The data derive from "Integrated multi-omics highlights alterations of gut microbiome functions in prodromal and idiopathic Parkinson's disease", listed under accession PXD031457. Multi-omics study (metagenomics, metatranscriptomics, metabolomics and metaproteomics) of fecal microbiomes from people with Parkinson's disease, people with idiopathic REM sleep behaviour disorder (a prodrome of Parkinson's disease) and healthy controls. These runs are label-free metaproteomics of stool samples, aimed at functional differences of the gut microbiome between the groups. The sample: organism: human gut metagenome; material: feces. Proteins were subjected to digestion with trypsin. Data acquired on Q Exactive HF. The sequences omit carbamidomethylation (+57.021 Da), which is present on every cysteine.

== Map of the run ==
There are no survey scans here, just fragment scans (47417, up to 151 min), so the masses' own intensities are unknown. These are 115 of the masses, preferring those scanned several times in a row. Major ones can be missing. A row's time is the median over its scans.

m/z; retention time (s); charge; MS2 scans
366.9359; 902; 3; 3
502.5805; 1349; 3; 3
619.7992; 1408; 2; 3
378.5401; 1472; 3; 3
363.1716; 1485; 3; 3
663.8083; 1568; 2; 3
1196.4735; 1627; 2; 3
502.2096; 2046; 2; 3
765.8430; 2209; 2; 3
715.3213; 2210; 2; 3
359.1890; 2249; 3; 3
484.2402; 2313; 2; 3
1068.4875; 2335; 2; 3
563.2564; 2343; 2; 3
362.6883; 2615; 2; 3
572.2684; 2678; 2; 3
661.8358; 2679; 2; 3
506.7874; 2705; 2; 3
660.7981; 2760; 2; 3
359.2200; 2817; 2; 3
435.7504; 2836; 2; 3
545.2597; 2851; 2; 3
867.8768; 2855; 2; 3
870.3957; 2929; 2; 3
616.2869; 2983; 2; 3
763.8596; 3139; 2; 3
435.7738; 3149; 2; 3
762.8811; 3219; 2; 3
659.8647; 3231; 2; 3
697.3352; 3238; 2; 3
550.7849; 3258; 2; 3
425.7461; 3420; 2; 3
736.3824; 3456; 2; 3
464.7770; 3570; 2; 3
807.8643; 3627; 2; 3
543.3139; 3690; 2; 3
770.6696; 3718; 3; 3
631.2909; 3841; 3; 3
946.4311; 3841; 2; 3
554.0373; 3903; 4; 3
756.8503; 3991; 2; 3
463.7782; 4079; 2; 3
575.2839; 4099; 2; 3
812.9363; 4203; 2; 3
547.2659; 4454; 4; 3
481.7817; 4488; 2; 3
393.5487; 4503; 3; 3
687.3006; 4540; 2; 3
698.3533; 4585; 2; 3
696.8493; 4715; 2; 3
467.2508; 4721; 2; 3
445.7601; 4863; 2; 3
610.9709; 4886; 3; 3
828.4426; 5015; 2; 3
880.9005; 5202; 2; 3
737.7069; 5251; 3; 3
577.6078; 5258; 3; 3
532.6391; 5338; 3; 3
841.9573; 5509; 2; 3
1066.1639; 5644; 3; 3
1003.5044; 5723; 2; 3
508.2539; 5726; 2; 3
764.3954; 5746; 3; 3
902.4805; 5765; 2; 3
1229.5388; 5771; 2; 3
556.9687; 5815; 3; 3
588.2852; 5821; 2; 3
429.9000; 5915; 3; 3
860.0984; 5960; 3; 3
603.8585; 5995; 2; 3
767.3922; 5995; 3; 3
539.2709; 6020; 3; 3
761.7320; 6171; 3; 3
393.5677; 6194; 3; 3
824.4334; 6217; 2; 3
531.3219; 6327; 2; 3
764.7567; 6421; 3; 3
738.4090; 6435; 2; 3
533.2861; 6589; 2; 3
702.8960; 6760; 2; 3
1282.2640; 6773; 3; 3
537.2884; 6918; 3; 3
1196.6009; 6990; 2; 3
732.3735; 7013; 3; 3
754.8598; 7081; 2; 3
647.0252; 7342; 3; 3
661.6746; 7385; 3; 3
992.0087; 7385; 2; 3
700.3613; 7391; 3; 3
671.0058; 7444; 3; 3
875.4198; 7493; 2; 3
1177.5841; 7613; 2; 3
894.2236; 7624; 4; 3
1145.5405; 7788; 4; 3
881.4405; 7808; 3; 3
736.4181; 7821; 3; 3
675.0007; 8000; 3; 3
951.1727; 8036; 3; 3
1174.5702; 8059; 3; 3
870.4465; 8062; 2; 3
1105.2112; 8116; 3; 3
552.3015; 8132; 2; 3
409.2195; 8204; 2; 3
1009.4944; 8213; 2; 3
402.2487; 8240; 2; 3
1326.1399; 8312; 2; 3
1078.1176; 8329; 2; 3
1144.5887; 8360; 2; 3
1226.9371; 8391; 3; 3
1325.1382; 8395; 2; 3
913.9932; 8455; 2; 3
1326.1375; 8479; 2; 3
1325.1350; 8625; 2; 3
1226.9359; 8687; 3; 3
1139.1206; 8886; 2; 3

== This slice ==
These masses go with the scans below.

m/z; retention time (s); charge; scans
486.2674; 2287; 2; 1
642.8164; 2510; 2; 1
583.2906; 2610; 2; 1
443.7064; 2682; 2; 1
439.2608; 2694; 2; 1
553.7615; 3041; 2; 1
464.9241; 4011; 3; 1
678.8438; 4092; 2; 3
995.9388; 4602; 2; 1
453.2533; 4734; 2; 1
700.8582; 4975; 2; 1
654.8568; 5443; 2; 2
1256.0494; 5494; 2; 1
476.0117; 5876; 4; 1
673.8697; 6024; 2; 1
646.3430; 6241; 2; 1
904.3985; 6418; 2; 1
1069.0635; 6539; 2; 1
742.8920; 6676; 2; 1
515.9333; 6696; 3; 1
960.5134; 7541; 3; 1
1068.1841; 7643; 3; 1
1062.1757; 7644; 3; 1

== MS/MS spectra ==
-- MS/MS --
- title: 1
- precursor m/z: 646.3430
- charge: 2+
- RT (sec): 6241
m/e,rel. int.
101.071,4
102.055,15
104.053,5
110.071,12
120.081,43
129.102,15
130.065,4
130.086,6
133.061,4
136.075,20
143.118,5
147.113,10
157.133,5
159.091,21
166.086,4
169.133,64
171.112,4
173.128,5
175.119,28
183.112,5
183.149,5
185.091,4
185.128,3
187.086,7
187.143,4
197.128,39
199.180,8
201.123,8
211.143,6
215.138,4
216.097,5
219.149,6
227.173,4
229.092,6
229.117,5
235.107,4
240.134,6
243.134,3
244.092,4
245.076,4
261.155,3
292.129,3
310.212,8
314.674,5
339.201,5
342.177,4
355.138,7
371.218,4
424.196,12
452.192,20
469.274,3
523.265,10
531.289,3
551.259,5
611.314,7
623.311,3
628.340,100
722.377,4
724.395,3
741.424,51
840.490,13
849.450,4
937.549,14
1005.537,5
Matched peaks:
| m/z | ion |
|---|---|
| 101.07 | immonium Q |
| 159.09 | immonium W |
| 175.12 | y1 |
| 310.21 | int PVL |
| 314.67 | y5++ |
| 339.20 | int PLQ |
| 355.14 | b3 |
| 371.22 | y6++ |
| 424.20 | a4 |
| 452.19 | b4 |
| 469.27 | y8++ |
| 523.27 | a5 |
| 531.29 | y4 |
| 551.26 | b5 |
| 611.31 | y5-NH3 |
| 628.34 | y5 |
| 724.40 | y6-NH3 |
| 741.42 | y6 |
| 840.49 | y7 |
| 937.55 | y8 |
Likeliest peptide: (pyro)-QGWPVLPLQDR
Reliability: near certain, 99%

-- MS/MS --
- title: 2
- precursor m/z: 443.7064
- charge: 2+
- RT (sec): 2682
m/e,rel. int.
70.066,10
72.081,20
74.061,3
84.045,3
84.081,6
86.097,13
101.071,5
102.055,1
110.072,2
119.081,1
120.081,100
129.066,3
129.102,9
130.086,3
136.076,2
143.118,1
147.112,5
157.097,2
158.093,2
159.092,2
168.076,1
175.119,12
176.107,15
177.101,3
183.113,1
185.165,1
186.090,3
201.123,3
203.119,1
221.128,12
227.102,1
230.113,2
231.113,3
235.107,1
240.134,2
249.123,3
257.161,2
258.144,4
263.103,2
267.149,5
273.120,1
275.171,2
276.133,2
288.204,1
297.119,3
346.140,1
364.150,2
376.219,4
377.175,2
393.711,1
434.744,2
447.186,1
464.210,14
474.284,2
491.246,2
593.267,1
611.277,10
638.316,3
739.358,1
Matched peaks:
| m/z | ion |
|---|---|
| 101.07 | a2 |
| 120.08 | immonium F |
| 129.07 | b2 |
| 158.09 | y1-NH3 |
| 175.12 | y1 |
| 235.11 | int FS |
| 273.12 | y2-NH3 |
| 276.13 | b3 |
| 377.18 | y3 |
| 447.19 | y4-NH3 |
| 464.21 | y4 |
| 593.27 | y5-H2O |
| 611.28 | y5 |
Likeliest peptide: AGFFSSDR
Reliability: very likely, 95%

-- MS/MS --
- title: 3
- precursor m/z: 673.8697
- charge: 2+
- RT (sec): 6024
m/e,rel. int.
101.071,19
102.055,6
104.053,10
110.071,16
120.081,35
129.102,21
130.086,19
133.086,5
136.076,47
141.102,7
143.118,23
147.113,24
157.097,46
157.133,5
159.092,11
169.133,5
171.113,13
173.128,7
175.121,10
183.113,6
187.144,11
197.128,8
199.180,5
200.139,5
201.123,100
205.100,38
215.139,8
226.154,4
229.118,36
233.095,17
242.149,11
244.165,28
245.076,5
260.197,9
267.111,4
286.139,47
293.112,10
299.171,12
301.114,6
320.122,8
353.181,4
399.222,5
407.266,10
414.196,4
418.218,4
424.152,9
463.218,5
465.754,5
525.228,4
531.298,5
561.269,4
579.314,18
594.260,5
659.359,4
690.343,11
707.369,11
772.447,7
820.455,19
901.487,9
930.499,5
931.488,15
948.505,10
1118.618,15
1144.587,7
Matched peaks:
| m/z | ion |
|---|---|
| 101.07 | immonium Q |
| 120.08 | immonium F |
| 129.10 | y1-H2O |
| 130.09 | y1-NH3 |
| 143.12 | int IG-CO |
| 147.11 | y1 |
| 171.11 | int IG |
| 201.12 | a2 |
| 229.12 | b2 |
| 242.15 | int LQ |
| 260.20 | y2 |
| 286.14 | b3 |
| 299.17 | int GLQ |
| 301.11 | int QGD |
| 320.12 | int GDF |
| 399.22 | b4 |
| 407.27 | y3 |
| 414.20 | int LQGD |
| 465.75 | y8-H2O++ |
| 531.30 | y9++ |
| 579.31 | y5 |
| 690.34 | y6-NH3 |
| 707.37 | y6 |
| 820.46 | y7 |
| 930.50 | y8-H2O |
| 931.49 | y8-NH3 |
| 948.51 | y8 |
| 1118.62 | y10 |
Likeliest peptide: DIGLQLQGDFLK
Reliability: near certain, 99%

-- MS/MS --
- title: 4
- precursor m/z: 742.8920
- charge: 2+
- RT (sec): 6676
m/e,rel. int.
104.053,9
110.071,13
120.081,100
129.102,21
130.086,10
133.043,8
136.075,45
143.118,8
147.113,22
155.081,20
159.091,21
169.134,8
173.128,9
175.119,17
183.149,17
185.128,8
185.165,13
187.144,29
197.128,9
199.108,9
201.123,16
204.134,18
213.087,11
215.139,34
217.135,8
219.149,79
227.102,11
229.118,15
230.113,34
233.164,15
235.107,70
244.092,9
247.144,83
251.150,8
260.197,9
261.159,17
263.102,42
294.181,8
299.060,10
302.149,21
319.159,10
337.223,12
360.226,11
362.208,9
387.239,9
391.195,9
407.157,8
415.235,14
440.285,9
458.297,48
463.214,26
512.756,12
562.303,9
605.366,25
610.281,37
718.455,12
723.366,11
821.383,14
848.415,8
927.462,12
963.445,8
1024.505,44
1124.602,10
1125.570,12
Matched peaks:
| m/z | ion |
|---|---|
| 120.08 | immonium F |
| 129.10 | y1-H2O |
| 130.09 | y1-NH3 |
| 147.11 | y1 |
| 204.13 | y2 |
| 219.15 | a2 |
| 247.14 | b2 |
| 302.15 | int PGF |
| 319.16 | y3 |
| 360.23 | b3 |
| 362.21 | int FIT |
| 407.16 | int FGSN(deam) |
| 415.24 | int PGFI |
| 463.21 | y5 |
| 512.76 | y10++ |
| 562.30 | int PGFIF |
| 610.28 | y6 |
| 723.37 | y7 |
| 927.46 | y9 |
| 1024.51 | y10 |
| 1125.57 | y11 |
Likeliest peptide: VFITPGFIFGSN(deam)GK
Reliability: near certain, 98%

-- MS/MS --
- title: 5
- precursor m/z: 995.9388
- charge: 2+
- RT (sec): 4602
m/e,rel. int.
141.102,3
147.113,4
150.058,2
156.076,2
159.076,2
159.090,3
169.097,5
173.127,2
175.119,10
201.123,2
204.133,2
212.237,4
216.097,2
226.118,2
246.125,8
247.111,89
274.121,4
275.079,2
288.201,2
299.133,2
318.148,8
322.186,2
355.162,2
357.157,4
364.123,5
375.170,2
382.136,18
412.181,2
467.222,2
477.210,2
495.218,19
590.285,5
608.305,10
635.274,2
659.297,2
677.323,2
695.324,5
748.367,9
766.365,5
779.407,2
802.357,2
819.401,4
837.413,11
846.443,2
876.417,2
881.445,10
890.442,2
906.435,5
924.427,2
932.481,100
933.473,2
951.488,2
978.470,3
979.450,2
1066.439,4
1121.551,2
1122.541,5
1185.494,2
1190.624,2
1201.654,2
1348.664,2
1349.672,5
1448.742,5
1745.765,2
Matched peaks: nothing assigned
Likeliest peptide: none found

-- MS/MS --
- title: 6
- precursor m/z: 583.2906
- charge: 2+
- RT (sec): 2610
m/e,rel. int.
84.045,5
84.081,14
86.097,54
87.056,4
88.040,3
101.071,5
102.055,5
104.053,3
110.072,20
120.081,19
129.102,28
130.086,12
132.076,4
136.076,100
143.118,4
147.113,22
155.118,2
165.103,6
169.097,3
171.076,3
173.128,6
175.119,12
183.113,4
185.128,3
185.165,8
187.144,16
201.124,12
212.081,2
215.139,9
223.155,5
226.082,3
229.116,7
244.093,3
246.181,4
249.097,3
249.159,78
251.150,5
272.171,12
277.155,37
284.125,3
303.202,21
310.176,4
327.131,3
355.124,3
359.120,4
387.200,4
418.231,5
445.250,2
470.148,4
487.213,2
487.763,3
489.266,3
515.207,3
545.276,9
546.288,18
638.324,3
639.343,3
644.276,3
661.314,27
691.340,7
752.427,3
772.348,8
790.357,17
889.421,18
Matched peaks:
| m/z | ion |
|---|---|
| 84.05 | immonium E-H2O |
| 84.08 | immonium K-NH3 |
| 86.10 | immonium L/I |
| 88.04 | immonium D |
| 102.06 | immonium E |
| 129.10 | y1-H2O |
| 130.09 | y1-NH3 |
| 136.08 | immonium Y |
| 147.11 | y1 |
| 201.12 | int VE-CO |
| 229.12 | int VE |
| 244.09 | int DGA |
| 246.18 | y2 |
| 249.16 | a2 |
| 277.16 | b2 |
| 303.20 | y3 |
| 359.12 | int DGAD |
| 418.23 | y4 |
| 489.27 | y5 |
| 546.29 | y6 |
| 661.31 | y7 |
| 772.35 | y8-H2O |
| 790.36 | y8 |
| 889.42 | y9 |
Likeliest peptide: YLVEDGADGVK
Reliability: near certain, 99%

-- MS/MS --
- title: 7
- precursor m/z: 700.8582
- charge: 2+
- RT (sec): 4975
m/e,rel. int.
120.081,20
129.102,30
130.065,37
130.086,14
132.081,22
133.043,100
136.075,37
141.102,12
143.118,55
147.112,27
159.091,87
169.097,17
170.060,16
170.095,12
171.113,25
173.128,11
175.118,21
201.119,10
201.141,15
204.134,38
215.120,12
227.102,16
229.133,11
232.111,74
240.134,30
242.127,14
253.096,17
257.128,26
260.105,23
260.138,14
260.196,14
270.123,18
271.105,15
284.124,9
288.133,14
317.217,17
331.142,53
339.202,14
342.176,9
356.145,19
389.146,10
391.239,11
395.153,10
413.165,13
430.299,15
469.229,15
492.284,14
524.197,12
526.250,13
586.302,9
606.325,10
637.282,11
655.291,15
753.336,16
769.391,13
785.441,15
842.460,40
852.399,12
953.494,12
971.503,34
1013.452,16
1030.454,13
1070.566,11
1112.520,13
Matched peaks:
| m/z | ion |
|---|---|
| 129.10 | y1-H2O |
| 130.09 | y1-NH3 |
| 133.04 | immonium C(cam) |
| 143.12 | a2 |
| 147.11 | y1 |
| 171.11 | b2 |
| 204.13 | y2 |
| 284.12 | int EGP |
| 317.22 | y3 |
| 331.14 | b3 |
| 356.15 | int PEE |
| 389.15 | int CVE |
| 413.17 | int EGPE |
| 430.30 | y4 |
| 469.23 | int PEEL |
| 785.44 | y7 |
| 842.46 | y8 |
| 953.49 | y9-H2O |
| 971.50 | y9 |
| 1070.57 | y10 |
Likeliest peptide: GICVEGPEELIGK
Reliability: near certain, 99%

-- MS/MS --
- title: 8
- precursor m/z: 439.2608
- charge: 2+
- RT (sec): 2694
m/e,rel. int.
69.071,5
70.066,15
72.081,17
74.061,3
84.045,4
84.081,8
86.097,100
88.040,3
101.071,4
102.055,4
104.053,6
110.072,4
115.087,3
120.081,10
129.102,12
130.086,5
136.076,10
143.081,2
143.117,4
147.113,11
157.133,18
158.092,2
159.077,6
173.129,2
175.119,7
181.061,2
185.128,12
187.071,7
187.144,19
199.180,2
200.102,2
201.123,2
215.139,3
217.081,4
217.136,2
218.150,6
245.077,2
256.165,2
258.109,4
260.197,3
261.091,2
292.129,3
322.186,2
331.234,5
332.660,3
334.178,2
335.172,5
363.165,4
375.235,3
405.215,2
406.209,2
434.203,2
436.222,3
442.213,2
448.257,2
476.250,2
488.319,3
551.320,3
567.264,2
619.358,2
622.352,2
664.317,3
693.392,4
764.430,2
Matched peaks:
| m/z | ion |
|---|---|
| 84.08 | immonium K-NH3 |
| 86.10 | immonium L/I |
| 115.09 | int AA-CO |
| 129.10 | y1-H2O |
| 130.09 | y1-NH3 |
| 136.08 | immonium Y |
| 143.08 | int AA |
| 147.11 | y1 |
| 157.13 | a2 |
| 185.13 | b2 |
| 200.10 | int AAG |
| 201.12 | y2-NH3 |
| 218.15 | y2 |
| 256.17 | b3 |
| 292.13 | int AGY |
| 331.23 | y3 |
| 334.18 | int GYL |
| 363.17 | int AAGY |
| 405.22 | int AGYL |
| 551.32 | y5 |
| 622.35 | y6 |
| 693.39 | y7 |
| 764.43 | y8 |
Likeliest peptide: IAAAGYLAK
Reliability: near certain, 99%

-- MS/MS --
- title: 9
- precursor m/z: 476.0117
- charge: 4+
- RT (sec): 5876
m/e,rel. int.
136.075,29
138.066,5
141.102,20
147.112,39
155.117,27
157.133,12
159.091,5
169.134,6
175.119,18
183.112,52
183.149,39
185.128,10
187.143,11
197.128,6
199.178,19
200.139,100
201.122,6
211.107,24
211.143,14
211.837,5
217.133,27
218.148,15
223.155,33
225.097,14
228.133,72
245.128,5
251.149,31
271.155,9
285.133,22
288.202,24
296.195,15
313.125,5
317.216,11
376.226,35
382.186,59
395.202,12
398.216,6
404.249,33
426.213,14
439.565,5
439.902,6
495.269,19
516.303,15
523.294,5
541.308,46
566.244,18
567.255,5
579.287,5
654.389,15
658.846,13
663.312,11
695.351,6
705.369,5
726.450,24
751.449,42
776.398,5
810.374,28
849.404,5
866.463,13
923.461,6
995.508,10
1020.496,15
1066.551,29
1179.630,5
Matched peaks:
| m/z | ion |
|---|---|
| 147.11 | y1 |
| 157.13 | int IA-CO |
| 183.15 | int IP-CO |
| 185.13 | int IA |
| 200.14 | a2 |
| 201.12 | y2-NH3 |
| 211.11 | b2-NH3 |
| 211.14 | int IP |
| 217.13 | int PF-CO |
| 218.15 | y2 |
| 225.10 | int HS |
| 228.13 | b2 |
| 245.13 | int PF |
| 251.15 | y7+++ |
| 271.16 | y5++ |
| 285.13 | int FH |
| 317.22 | y3 |
| 376.23 | y7++ |
| 382.19 | int PFH |
| 395.20 | int HSVA |
| 398.22 | int FHI |
| 404.25 | y4 |
| 439.57 | y12+++ |
| 439.90 | y12+++ iso1 |
| 495.27 | int IPFH |
| 523.29 | y5-H2O |
| 541.31 | y5 |
| 654.39 | y6 |
| 658.85 | y12++ |
| 705.37 | b6-NH3 |
| 751.45 | y7 |
| 866.46 | y8 |
| 995.51 | y9 |
| 1066.55 | y10 |
| 1179.63 | y11 |
Likeliest peptide: INIPFHIAEDPLHSVAK
Reliability: near certain, 99%

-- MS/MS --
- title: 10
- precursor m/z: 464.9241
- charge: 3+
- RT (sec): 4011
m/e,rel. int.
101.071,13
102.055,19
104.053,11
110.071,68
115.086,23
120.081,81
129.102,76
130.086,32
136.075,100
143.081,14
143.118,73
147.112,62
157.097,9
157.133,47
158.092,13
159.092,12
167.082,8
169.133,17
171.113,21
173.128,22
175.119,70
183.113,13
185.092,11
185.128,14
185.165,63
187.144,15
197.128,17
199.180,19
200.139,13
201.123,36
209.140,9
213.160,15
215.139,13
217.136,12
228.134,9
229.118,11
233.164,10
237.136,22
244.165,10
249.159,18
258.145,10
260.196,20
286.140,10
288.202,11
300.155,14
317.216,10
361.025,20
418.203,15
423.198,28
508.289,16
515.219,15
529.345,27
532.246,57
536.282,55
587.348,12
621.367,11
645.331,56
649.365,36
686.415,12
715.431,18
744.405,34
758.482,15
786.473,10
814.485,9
Matched peaks:
| m/z | ion |
|---|---|
| 102.06 | immonium E |
| 110.07 | immonium H |
| 158.09 | y1-NH3 |
| 175.12 | y1 |
| 209.14 | a2 |
| 237.14 | b2 |
| 286.14 | int VDA |
| 300.16 | int DAL |
| 418.20 | y3 |
| 423.20 | b4 |
| 508.29 | a5 |
| 515.22 | y4-NH3 |
| 532.25 | y4 |
| 536.28 | b5 |
| 621.37 | a6 |
| 645.33 | y5 |
| 649.37 | b6 |
| 744.41 | y6 |
Likeliest peptide: HVDALLVINNER
Reliability: near certain, 99%

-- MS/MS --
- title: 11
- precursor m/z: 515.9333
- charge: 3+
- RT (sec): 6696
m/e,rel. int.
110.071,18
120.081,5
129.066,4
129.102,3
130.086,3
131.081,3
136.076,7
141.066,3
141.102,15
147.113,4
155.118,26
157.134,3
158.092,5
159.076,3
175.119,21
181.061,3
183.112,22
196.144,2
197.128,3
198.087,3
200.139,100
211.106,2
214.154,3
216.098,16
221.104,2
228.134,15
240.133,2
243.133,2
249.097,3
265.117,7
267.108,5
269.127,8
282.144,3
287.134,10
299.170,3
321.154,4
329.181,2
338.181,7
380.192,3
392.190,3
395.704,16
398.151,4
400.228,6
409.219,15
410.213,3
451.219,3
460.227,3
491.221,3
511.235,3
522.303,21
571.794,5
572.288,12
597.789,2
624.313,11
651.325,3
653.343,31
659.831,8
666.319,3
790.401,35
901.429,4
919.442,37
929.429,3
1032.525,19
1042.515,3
Matched peaks:
| m/z | ion |
|---|---|
| 110.07 | immonium H |
| 131.08 | int AS-CO |
| 136.08 | immonium Y |
| 141.07 | int AS-H2O |
| 158.09 | y1-NH3 |
| 159.08 | int AS |
| 175.12 | y1 |
| 198.09 | int SQ-H2O |
| 200.14 | a2 |
| 211.11 | b2-NH3 |
| 216.10 | int SQ |
| 228.13 | b2 |
| 243.13 | int IE |
| 249.10 | int EH-H2O |
| 267.11 | int EH |
| 282.14 | b3-NH3 |
| 287.13 | int ASQ |
| 299.17 | b3 |
| 321.15 | y2-NH3 |
| 329.18 | int SQI |
| 338.18 | y2 |
| 380.19 | int IEH |
| 392.19 | y3-NH3 |
| 395.70 | y6++ |
| 398.15 | int EHM |
| 409.22 | y3 |
| 451.22 | y7-H2O++ |
| 460.23 | y7++ |
| 511.24 | int IEHM |
| 522.30 | y4 |
| 571.79 | y9-H2O++ |
| 572.29 | y9-NH3++ |
| 624.31 | y10++ |
| 653.34 | y5 |
| 659.83 | y11++ |
| 790.40 | y6 |
| 901.43 | y7-H2O |
| 919.44 | y7 |
| 1032.53 | y8 |
Likeliest peptide: NIASQIEHMIAYR
Reliability: near certain, 99%

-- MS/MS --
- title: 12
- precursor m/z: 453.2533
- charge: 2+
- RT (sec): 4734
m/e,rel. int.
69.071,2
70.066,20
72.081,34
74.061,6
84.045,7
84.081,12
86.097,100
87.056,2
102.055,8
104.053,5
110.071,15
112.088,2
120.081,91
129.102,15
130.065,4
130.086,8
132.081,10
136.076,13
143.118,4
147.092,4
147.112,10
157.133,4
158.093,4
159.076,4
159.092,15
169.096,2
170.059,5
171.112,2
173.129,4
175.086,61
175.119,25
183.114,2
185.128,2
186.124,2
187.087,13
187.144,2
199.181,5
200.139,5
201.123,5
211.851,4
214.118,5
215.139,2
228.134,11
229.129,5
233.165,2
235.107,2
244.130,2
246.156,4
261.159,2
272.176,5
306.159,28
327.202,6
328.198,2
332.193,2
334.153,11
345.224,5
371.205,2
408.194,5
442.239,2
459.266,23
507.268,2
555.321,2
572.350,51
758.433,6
Matched peaks:
| m/z | ion |
|---|---|
| 72.08 | immonium V |
| 86.10 | immonium L/I |
| 87.06 | immonium N |
| 112.09 | immonium R-NH3 |
| 120.08 | immonium F |
| 143.12 | int VA-CO |
| 158.09 | y1-NH3 |
| 159.09 | immonium W |
| 171.11 | int VA |
| 175.12 | y1 |
| 186.12 | int NV-CO |
| 200.14 | int IN-CO |
| 214.12 | int NV |
| 228.13 | int IN |
| 229.13 | y2-NH3 |
| 246.16 | y2 |
| 306.16 | a2 |
| 327.20 | int INV |
| 328.20 | y3-NH3 |
| 334.15 | b2 |
| 345.22 | y3 |
| 371.21 | y6-NH3++ |
| 442.24 | y4-NH3 |
| 459.27 | y4 |
| 555.32 | y5-NH3 |
| 572.35 | y5 |
| 758.43 | y6 |
Likeliest peptide: FWINVAR
Reliability: near certain, 99%

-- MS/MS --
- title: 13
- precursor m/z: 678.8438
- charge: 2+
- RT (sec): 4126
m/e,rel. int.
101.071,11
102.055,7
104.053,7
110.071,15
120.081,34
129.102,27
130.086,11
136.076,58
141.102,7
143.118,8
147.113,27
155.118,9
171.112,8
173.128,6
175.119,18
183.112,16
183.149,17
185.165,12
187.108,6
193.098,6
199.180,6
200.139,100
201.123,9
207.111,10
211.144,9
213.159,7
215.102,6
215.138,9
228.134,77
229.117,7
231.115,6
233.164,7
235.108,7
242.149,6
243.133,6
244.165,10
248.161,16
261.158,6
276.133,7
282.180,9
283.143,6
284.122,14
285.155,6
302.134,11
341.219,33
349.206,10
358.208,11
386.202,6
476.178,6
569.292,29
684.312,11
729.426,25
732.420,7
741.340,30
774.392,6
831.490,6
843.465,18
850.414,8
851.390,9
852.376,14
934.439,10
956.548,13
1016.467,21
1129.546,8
Matched peaks:
| m/z | ion |
|---|---|
| 101.07 | immonium Q |
| 120.08 | immonium F |
| 129.10 | y1-H2O |
| 130.09 | y1-NH3 |
| 136.08 | immonium Y |
| 147.11 | y1 |
| 200.14 | a2 |
| 228.13 | b2 |
| 233.16 | int IF-CO |
| 248.16 | y2 |
| 261.16 | int IF |
| 276.13 | int FQ |
| 341.22 | b3 |
| 349.21 | y3 |
| 569.29 | y5 |
| 684.31 | y6 |
| 741.34 | y7 |
| 851.39 | y8-H2O |
| 852.38 | y8-NH3 |
| 1016.47 | y9 |
| 1129.55 | y10 |
Likeliest peptide: NLIFQGDGYTTK
Reliability: near certain, 99%

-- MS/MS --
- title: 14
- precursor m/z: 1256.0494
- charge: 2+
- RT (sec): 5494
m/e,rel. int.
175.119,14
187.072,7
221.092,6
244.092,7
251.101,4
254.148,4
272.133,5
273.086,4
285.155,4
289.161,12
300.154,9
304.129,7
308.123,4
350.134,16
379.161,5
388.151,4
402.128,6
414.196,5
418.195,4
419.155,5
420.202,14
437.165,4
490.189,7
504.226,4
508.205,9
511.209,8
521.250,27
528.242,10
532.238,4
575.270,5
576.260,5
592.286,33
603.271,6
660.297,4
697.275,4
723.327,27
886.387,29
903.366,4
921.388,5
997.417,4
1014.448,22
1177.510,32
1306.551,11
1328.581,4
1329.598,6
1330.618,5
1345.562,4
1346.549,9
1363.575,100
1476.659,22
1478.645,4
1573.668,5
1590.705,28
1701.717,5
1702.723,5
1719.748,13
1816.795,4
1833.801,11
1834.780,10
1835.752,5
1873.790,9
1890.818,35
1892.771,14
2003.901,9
Matched peaks:
| m/z | ion |
|---|---|
| 175.12 | y1 |
| 187.07 | int GE |
| 221.09 | int YG |
| 244.09 | int NE |
| 251.10 | int SY |
| 272.13 | y2-NH3 |
| 285.16 | int LGN |
| 289.16 | y2 |
| 300.15 | int GEL |
| 304.13 | b3-H2O |
| 308.12 | int SYG |
| 350.13 | int YGE |
| 379.16 | b4 |
| 414.20 | int ELGN |
| 420.20 | y3 |
| 437.17 | int SYGE |
| 490.19 | b5-H2O |
| 504.23 | y4-NH3 |
| 508.21 | b5 |
| 521.25 | y4 |
| 592.29 | y5 |
| 603.27 | b6-H2O |
| 660.30 | b7-H2O |
| 723.33 | y6 |
| 886.39 | y7 |
| 921.39 | b9 |
| 997.42 | y8-NH3 |
| 1014.45 | y8 |
| 1177.51 | y9 |
| 1306.55 | y10 |
| 1345.56 | y11-H2O |
| 1346.55 | y11-NH3 |
| 1363.58 | y11 |
| 1476.66 | y12 |
| 1573.67 | y13-NH3 |
| 1590.71 | y13 |
| 1701.72 | y14-H2O |
| 1702.72 | y14-NH3 |
| 1719.75 | y14 |
| 1833.80 | y15 |
| 1873.79 | y16-NH3 |
| 1890.82 | y16 |
| 2003.90 | y17 |
Likeliest peptide: ASYGELGNENIGEYQYMATMNR
Reliability: near certain, 99%

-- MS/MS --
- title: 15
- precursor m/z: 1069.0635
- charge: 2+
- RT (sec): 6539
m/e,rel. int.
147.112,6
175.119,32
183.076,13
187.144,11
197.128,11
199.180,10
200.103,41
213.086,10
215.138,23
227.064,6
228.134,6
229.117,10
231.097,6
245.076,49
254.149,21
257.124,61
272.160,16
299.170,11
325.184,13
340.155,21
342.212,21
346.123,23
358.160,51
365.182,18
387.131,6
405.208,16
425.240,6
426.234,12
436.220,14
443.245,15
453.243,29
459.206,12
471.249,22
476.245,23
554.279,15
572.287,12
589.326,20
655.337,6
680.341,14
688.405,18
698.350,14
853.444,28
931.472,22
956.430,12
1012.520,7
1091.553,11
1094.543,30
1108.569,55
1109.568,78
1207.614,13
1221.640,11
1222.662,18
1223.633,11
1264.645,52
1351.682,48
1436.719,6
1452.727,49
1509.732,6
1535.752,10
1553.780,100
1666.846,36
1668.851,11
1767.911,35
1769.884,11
Matched peaks:
| m/z | ion |
|---|---|
| 175.12 | y1 |
| 183.08 | b2-NH3 |
| 187.14 | int LT-CO |
| 197.13 | int LT-H2O |
| 200.10 | b2 |
| 213.09 | int TE-H2O |
| 215.14 | int LT |
| 229.12 | int EV |
| 231.10 | int TE |
| 254.15 | int GLT-H2O |
| 257.12 | b3 |
| 272.16 | int GLT |
| 299.17 | int QGL |
| 405.21 | y3 |
| 453.24 | b5-H2O |
| 471.25 | b5 |
| 476.25 | y4 |
| 589.33 | y5 |
| 688.41 | y6 |
| 931.47 | y8 |
| 1094.54 | y9 |
| 1207.61 | y10 |
| 1264.65 | y11 |
| 1351.68 | y12 |
| 1452.73 | y13 |
| 1535.75 | y14-H2O |
| 1553.78 | y14 |
| 1666.85 | y15 |
| 1767.91 | y16 |
Likeliest peptide: AQGLTITTSGLYNEVLATER
Reliability: near certain, 99%

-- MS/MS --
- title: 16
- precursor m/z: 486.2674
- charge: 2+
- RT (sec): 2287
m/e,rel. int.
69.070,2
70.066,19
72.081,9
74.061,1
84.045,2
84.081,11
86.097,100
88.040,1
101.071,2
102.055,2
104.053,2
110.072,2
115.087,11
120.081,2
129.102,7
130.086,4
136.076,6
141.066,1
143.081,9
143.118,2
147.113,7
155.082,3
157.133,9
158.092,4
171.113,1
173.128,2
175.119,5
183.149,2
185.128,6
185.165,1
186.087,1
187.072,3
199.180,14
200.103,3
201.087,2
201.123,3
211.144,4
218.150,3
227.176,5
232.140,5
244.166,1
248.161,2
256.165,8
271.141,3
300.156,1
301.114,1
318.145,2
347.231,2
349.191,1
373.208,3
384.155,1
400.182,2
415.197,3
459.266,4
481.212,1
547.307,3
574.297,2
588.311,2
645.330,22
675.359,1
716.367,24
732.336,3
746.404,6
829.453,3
Matched peaks:
| m/z | ion |
|---|---|
| 84.05 | immonium E-H2O |
| 86.10 | immonium L/I |
| 102.06 | immonium E |
| 115.09 | a2 |
| 143.08 | b2 |
| 143.12 | int LG-CO |
| 157.13 | int AI-CO |
| 158.09 | y1-NH3 |
| 171.11 | int LG |
| 175.12 | y1 |
| 185.13 | int AI |
| 187.07 | int GE |
| 232.14 | y2 |
| 256.17 | b3 |
| 301.11 | int GEN |
| 459.27 | y4 |
| 588.31 | y5 |
| 645.33 | y6 |
| 716.37 | y7 |
| 829.45 | y8 |
Likeliest peptide: AAIAGENLGR
Reliability: near certain, 99%

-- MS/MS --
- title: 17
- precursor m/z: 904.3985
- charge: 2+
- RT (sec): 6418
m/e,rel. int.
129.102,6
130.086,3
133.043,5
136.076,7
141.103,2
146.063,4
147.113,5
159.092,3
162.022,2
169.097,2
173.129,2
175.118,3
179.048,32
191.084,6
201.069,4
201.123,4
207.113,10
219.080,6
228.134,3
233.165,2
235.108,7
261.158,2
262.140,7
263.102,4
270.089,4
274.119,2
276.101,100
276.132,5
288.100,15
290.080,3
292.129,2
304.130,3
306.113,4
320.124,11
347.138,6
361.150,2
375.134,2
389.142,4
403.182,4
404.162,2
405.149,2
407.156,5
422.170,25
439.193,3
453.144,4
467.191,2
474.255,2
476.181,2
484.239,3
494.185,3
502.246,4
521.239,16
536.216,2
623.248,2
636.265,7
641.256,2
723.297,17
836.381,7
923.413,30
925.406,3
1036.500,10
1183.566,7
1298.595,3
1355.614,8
Matched peaks:
| m/z | ion |
|---|---|
| 129.10 | y1-H2O |
| 130.09 | y1-NH3 |
| 133.04 | immonium C(cam) |
| 147.11 | y1 |
| 191.08 | a2 |
| 201.07 | b2-H2O |
| 219.08 | b2 |
| 262.14 | y2 |
| 274.12 | int SFG-H2O |
| 288.10 | b3-H2O |
| 292.13 | int SFG |
| 306.11 | b3 |
| 320.12 | int FGD |
| 375.13 | int DVC |
| 403.18 | int SLSD |
| 404.16 | y3-H2O |
| 407.16 | int SFGD |
| 422.17 | y3 |
| 467.19 | int FGDF |
| 521.24 | y4 |
| 636.27 | y5 |
| 723.30 | y6 |
| 836.38 | y7 |
| 923.41 | y8 |
| 1036.50 | y9 |
| 1183.57 | y10 |
| 1298.60 | y11 |
| 1355.61 | y12 |
Likeliest peptide: MSSFGDFISLSDVCDK
Reliability: near certain, 99%

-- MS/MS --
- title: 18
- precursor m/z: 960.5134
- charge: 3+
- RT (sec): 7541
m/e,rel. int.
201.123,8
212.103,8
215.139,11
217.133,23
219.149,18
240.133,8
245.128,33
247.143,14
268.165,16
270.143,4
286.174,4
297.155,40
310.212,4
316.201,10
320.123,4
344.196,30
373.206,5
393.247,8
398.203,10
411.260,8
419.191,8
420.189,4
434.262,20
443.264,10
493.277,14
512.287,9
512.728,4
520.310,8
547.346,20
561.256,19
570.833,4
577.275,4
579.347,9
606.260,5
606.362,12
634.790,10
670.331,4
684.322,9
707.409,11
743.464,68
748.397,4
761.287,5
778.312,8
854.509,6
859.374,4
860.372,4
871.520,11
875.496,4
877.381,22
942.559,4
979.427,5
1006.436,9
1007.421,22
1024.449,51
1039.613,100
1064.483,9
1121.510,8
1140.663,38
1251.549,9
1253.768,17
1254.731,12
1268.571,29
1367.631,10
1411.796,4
Matched peaks:
| m/z | ion |
|---|---|
| 215.14 | int IT |
| 217.13 | int FP-CO |
| 219.15 | a2 |
| 245.13 | int FP |
| 247.14 | b2 |
| 268.17 | int VVS-H2O |
| 270.14 | int TPA |
| 286.17 | int VVS |
| 297.16 | int PAQ |
| 310.21 | int PVI |
| 320.12 | int FGD |
| 344.20 | int PFV |
| 373.21 | int SAIT |
| 398.20 | int TPAQ |
| 411.26 | int PVIT |
| 419.19 | b4 |
| 420.19 | int SNAF |
| 434.26 | y4 |
| 443.26 | int PFVV |
| 493.28 | int PAQPV |
| 520.31 | y10++ |
| 547.35 | y5 |
| 570.83 | y11++ |
| 606.36 | int PAQPVI |
| 743.46 | y7 |
| 859.37 | b8-H2O |
| 860.37 | b8-H2O iso1 |
| 871.52 | y8 |
| 877.38 | b8 |
| 942.56 | y9 |
| 1006.44 | b9-H2O |
| 1007.42 | b9-NH3 |
| 1024.45 | b9 |
| 1039.61 | y10 |
| 1121.51 | b10 |
| 1140.66 | y11 |
| 1251.55 | b11-NH3 |
| 1268.57 | b11 |
| 1367.63 | b12 |
Likeliest peptide: VFGDWSNAFPFVVSAITPAQPVITSVK isolated at M+2
Reliability: near certain, 99%

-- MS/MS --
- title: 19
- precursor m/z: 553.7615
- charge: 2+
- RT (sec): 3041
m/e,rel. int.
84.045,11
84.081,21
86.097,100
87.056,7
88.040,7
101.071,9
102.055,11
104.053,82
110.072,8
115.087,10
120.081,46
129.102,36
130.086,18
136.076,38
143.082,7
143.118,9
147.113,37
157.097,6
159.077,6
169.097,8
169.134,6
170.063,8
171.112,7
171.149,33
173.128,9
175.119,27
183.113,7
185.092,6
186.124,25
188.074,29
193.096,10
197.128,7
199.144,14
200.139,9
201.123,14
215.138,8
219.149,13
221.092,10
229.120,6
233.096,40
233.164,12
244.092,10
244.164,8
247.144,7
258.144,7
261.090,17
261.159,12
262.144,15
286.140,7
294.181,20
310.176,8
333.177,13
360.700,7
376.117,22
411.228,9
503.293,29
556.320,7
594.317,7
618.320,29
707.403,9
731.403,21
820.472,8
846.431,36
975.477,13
Matched peaks:
| m/z | ion |
|---|---|
| 84.05 | immonium E-H2O |
| 86.10 | immonium L/I |
| 88.04 | immonium D |
| 101.07 | immonium Q |
| 102.06 | immonium E |
| 104.05 | immonium M |
| 175.12 | y1 |
| 233.10 | a2 |
| 261.09 | b2 |
| 376.12 | b3 |
| 503.29 | y4 |
| 618.32 | y5 |
| 731.40 | y6 |
| 846.43 | y7 |
| 975.48 | y8 |
Likeliest peptide: MEDIDQLSR
Reliability: near certain, 99%

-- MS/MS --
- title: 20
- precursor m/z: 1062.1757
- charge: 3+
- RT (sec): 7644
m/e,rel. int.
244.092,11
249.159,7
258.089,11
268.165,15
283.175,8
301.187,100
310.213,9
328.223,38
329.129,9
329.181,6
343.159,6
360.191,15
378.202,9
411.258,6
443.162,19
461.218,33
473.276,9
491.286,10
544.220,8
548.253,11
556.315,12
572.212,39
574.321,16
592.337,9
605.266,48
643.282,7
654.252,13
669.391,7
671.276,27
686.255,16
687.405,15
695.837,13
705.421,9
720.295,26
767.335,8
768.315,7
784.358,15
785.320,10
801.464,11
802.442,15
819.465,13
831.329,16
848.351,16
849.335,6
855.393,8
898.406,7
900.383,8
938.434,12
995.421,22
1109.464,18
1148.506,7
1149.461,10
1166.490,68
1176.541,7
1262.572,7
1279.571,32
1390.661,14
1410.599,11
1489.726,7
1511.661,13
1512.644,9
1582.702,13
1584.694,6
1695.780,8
Matched peaks:
| m/z | ion |
|---|---|
| 244.09 | int NE |
| 258.09 | int PC |
| 283.18 | y3-H2O |
| 301.19 | y3 |
| 310.21 | b3-H2O |
| 328.22 | b3 |
| 329.13 | int PCA |
| 329.18 | int TLN |
| 343.16 | int NEV |
| 360.19 | int LYT-H2O |
| 378.20 | int LYT |
| 461.22 | y4 |
| 473.28 | b4-H2O |
| 491.29 | b4 |
| 548.25 | y5 |
| 572.21 | int PCANE |
| 574.32 | b5-H2O |
| 592.34 | b5 |
| 605.27 | y6 |
| 687.41 | b6-H2O |
| 705.42 | b6 |
| 720.30 | y7 |
| 801.46 | b7-H2O |
| 802.44 | b7-NH3 |
| 819.47 | b7 |
| 831.33 | y8-NH3 |
| 848.35 | y8 |
| 995.42 | y9 |
| 1109.46 | y10 |
| 1149.46 | y11-NH3 |
| 1166.49 | y11 |
| 1262.57 | y12-NH3 |
| 1279.57 | y12 |
| 1390.66 | b12 |
| 1410.60 | y13 |
| 1489.73 | b13 |
| 1511.66 | y14 |
| 1582.70 | y15 |
| 1695.78 | y16 |
Likeliest peptide: TILYTLNPCANEVIATMLGNFQDGSCPGK
Reliability: near certain, 99%

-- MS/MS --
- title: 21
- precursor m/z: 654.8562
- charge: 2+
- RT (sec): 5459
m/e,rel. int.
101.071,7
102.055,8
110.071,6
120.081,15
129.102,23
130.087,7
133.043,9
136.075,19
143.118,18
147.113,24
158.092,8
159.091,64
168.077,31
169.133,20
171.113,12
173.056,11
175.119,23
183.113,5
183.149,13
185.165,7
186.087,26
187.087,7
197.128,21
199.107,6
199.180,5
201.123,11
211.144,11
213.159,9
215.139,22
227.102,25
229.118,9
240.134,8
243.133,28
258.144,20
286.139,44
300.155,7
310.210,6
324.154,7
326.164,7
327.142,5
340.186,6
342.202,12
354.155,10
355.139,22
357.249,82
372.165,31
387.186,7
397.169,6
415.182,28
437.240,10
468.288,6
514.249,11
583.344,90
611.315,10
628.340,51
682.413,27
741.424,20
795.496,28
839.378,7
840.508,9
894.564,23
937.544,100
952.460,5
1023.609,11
Against scan 1, this peptide measures about 17.03 Da heavier. Recurring here: that scan's y1, y5, y6 and y8. Moved by the same mass: scan 1's b3 to 372.17.
Matched peaks:
| m/z | ion |
|---|---|
| 101.07 | a1 |
| 158.09 | a2 |
| 159.09 | immonium W |
| 168.08 | b2-H2O |
| 175.12 | y1 |
| 186.09 | b2 |
| 310.21 | int PVL |
| 354.16 | b3-H2O |
| 355.14 | b3-NH3 |
| 372.17 | b3 |
| 611.32 | y5-NH3 |
| 628.34 | y5 |
| 741.42 | y6 |
| 937.54 | y8 |
Likeliest peptide: QGWPVLPLQDR
Reliability: near certain, 99%

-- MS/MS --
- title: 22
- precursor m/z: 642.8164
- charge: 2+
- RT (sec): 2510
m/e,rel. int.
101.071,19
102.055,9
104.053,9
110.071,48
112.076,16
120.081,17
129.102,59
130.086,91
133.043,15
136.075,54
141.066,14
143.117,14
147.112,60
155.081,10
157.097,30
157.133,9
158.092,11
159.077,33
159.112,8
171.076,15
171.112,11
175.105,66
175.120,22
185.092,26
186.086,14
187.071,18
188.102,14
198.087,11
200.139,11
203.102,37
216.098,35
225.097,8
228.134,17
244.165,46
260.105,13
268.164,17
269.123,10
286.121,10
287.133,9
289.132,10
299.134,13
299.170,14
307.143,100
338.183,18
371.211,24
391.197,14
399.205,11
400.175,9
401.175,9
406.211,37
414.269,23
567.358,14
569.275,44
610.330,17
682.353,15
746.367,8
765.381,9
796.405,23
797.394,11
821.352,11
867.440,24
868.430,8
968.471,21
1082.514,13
Matched peaks:
| m/z | ion |
|---|---|
| 129.10 | y1-H2O |
| 130.09 | y1-NH3 |
| 133.04 | immonium C(cam) |
| 136.08 | immonium Y |
| 147.11 | y1 |
| 158.09 | int AN-CO |
| 175.11 | a2 |
| 185.09 | b2-H2O |
| 186.09 | int AN |
| 188.10 | int TN-CO |
| 198.09 | int TN-H2O |
| 200.14 | int NL-CO |
| 203.10 | b2 |
| 216.10 | int TN |
| 228.13 | int NL |
| 260.11 | int VC |
| 269.12 | int NTA-H2O |
| 287.13 | int NTA |
| 289.13 | y2-H2O |
| 299.13 | b3-H2O |
| 299.17 | int ANL |
| 307.14 | y2 |
| 391.20 | int NLY |
| 400.18 | b4-H2O |
| 401.18 | int NTAN |
| 406.21 | y3 |
| 569.28 | y4 |
| 682.35 | y5 |
| 796.41 | y6 |
| 867.44 | y7 |
| 968.47 | y8 |
| 1082.51 | y9 |
Likeliest peptide: TTNTANLYVCK
Reliability: near certain, 99%

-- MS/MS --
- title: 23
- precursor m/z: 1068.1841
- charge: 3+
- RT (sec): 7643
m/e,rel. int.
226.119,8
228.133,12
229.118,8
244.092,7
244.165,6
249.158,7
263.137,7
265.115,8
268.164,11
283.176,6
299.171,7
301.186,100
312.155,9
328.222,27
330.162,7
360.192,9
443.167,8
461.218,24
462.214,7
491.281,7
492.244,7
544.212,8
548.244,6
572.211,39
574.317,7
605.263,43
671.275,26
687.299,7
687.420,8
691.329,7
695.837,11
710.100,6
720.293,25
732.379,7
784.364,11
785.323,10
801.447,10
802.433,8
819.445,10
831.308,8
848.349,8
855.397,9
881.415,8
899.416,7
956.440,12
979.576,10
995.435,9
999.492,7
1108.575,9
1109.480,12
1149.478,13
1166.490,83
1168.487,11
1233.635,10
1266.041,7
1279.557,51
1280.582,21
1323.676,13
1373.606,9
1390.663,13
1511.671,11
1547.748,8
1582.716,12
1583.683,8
Matched peaks:
| m/z | ion |
|---|---|
| 228.13 | int LN |
| 229.12 | int EV |
| 244.09 | int NE |
| 265.12 | int YT |
| 283.18 | y3-H2O |
| 301.19 | y3 |
| 328.22 | b3 |
| 443.17 | int NPCA |
| 461.22 | y4 |
| 491.28 | b4 |
| 492.24 | int YTLN |
| 548.24 | y5 |
| 572.21 | int PCANE |
| 574.32 | b5-H2O |
| 605.26 | y6 |
| 671.28 | int PCANEV |
| 687.42 | b6-H2O |
| 720.29 | y7 |
| 801.45 | b7-H2O |
| 802.43 | b7-NH3 |
| 819.45 | b7 |
| 848.35 | y8 |
| 995.44 | y9 |
| 1109.48 | y10 |
| 1149.48 | y11-NH3 |
| 1166.49 | y11 |
| 1279.56 | y12 |
| 1390.66 | b12 |
Likeliest peptide: TILYTLNPCANEVIATM(ox)LGNFQDGSCPGK isolated at M+2
Reliability: very likely, 90%

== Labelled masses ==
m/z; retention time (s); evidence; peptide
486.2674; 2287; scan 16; AAIAGENLGR
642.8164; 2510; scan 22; TTNTANLYVCK
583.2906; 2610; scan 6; YLVEDGADGVK
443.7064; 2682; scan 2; AGFFSSDR
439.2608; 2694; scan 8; IAAAGYLAK
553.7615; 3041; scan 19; MEDIDQLSR
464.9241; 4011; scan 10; HVDALLVINNER
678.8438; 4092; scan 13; NLIFQGDGYTTK
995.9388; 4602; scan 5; unknown
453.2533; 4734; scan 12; FWINVAR
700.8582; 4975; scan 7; GICVEGPEELIGK
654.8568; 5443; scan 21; QGWPVLPLQDR
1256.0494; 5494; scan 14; ASYGELGNENIGEYQYMATMNR
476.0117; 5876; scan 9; INIPFHIAEDPLHSVAK
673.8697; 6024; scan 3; DIGLQLQGDFLK
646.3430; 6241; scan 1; (pyro)-QGWPVLPLQDR
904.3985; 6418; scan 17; MSSFGDFISLSDVCDK
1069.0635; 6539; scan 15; AQGLTITTSGLYNEVLATER
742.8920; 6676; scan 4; VFITPGFIFGSN(deam)GK
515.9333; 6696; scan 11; NIASQIEHMIAYR
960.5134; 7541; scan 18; VFGDWSNAFPFVVSAITPAQPVITSVK isolated at M+2
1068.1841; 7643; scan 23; TILYTLNPCANEVIATM(ox)LGNFQDGSCPGK isolated at M+2
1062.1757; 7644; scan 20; TILYTLNPCANEVIATMLGNFQDGSCPGK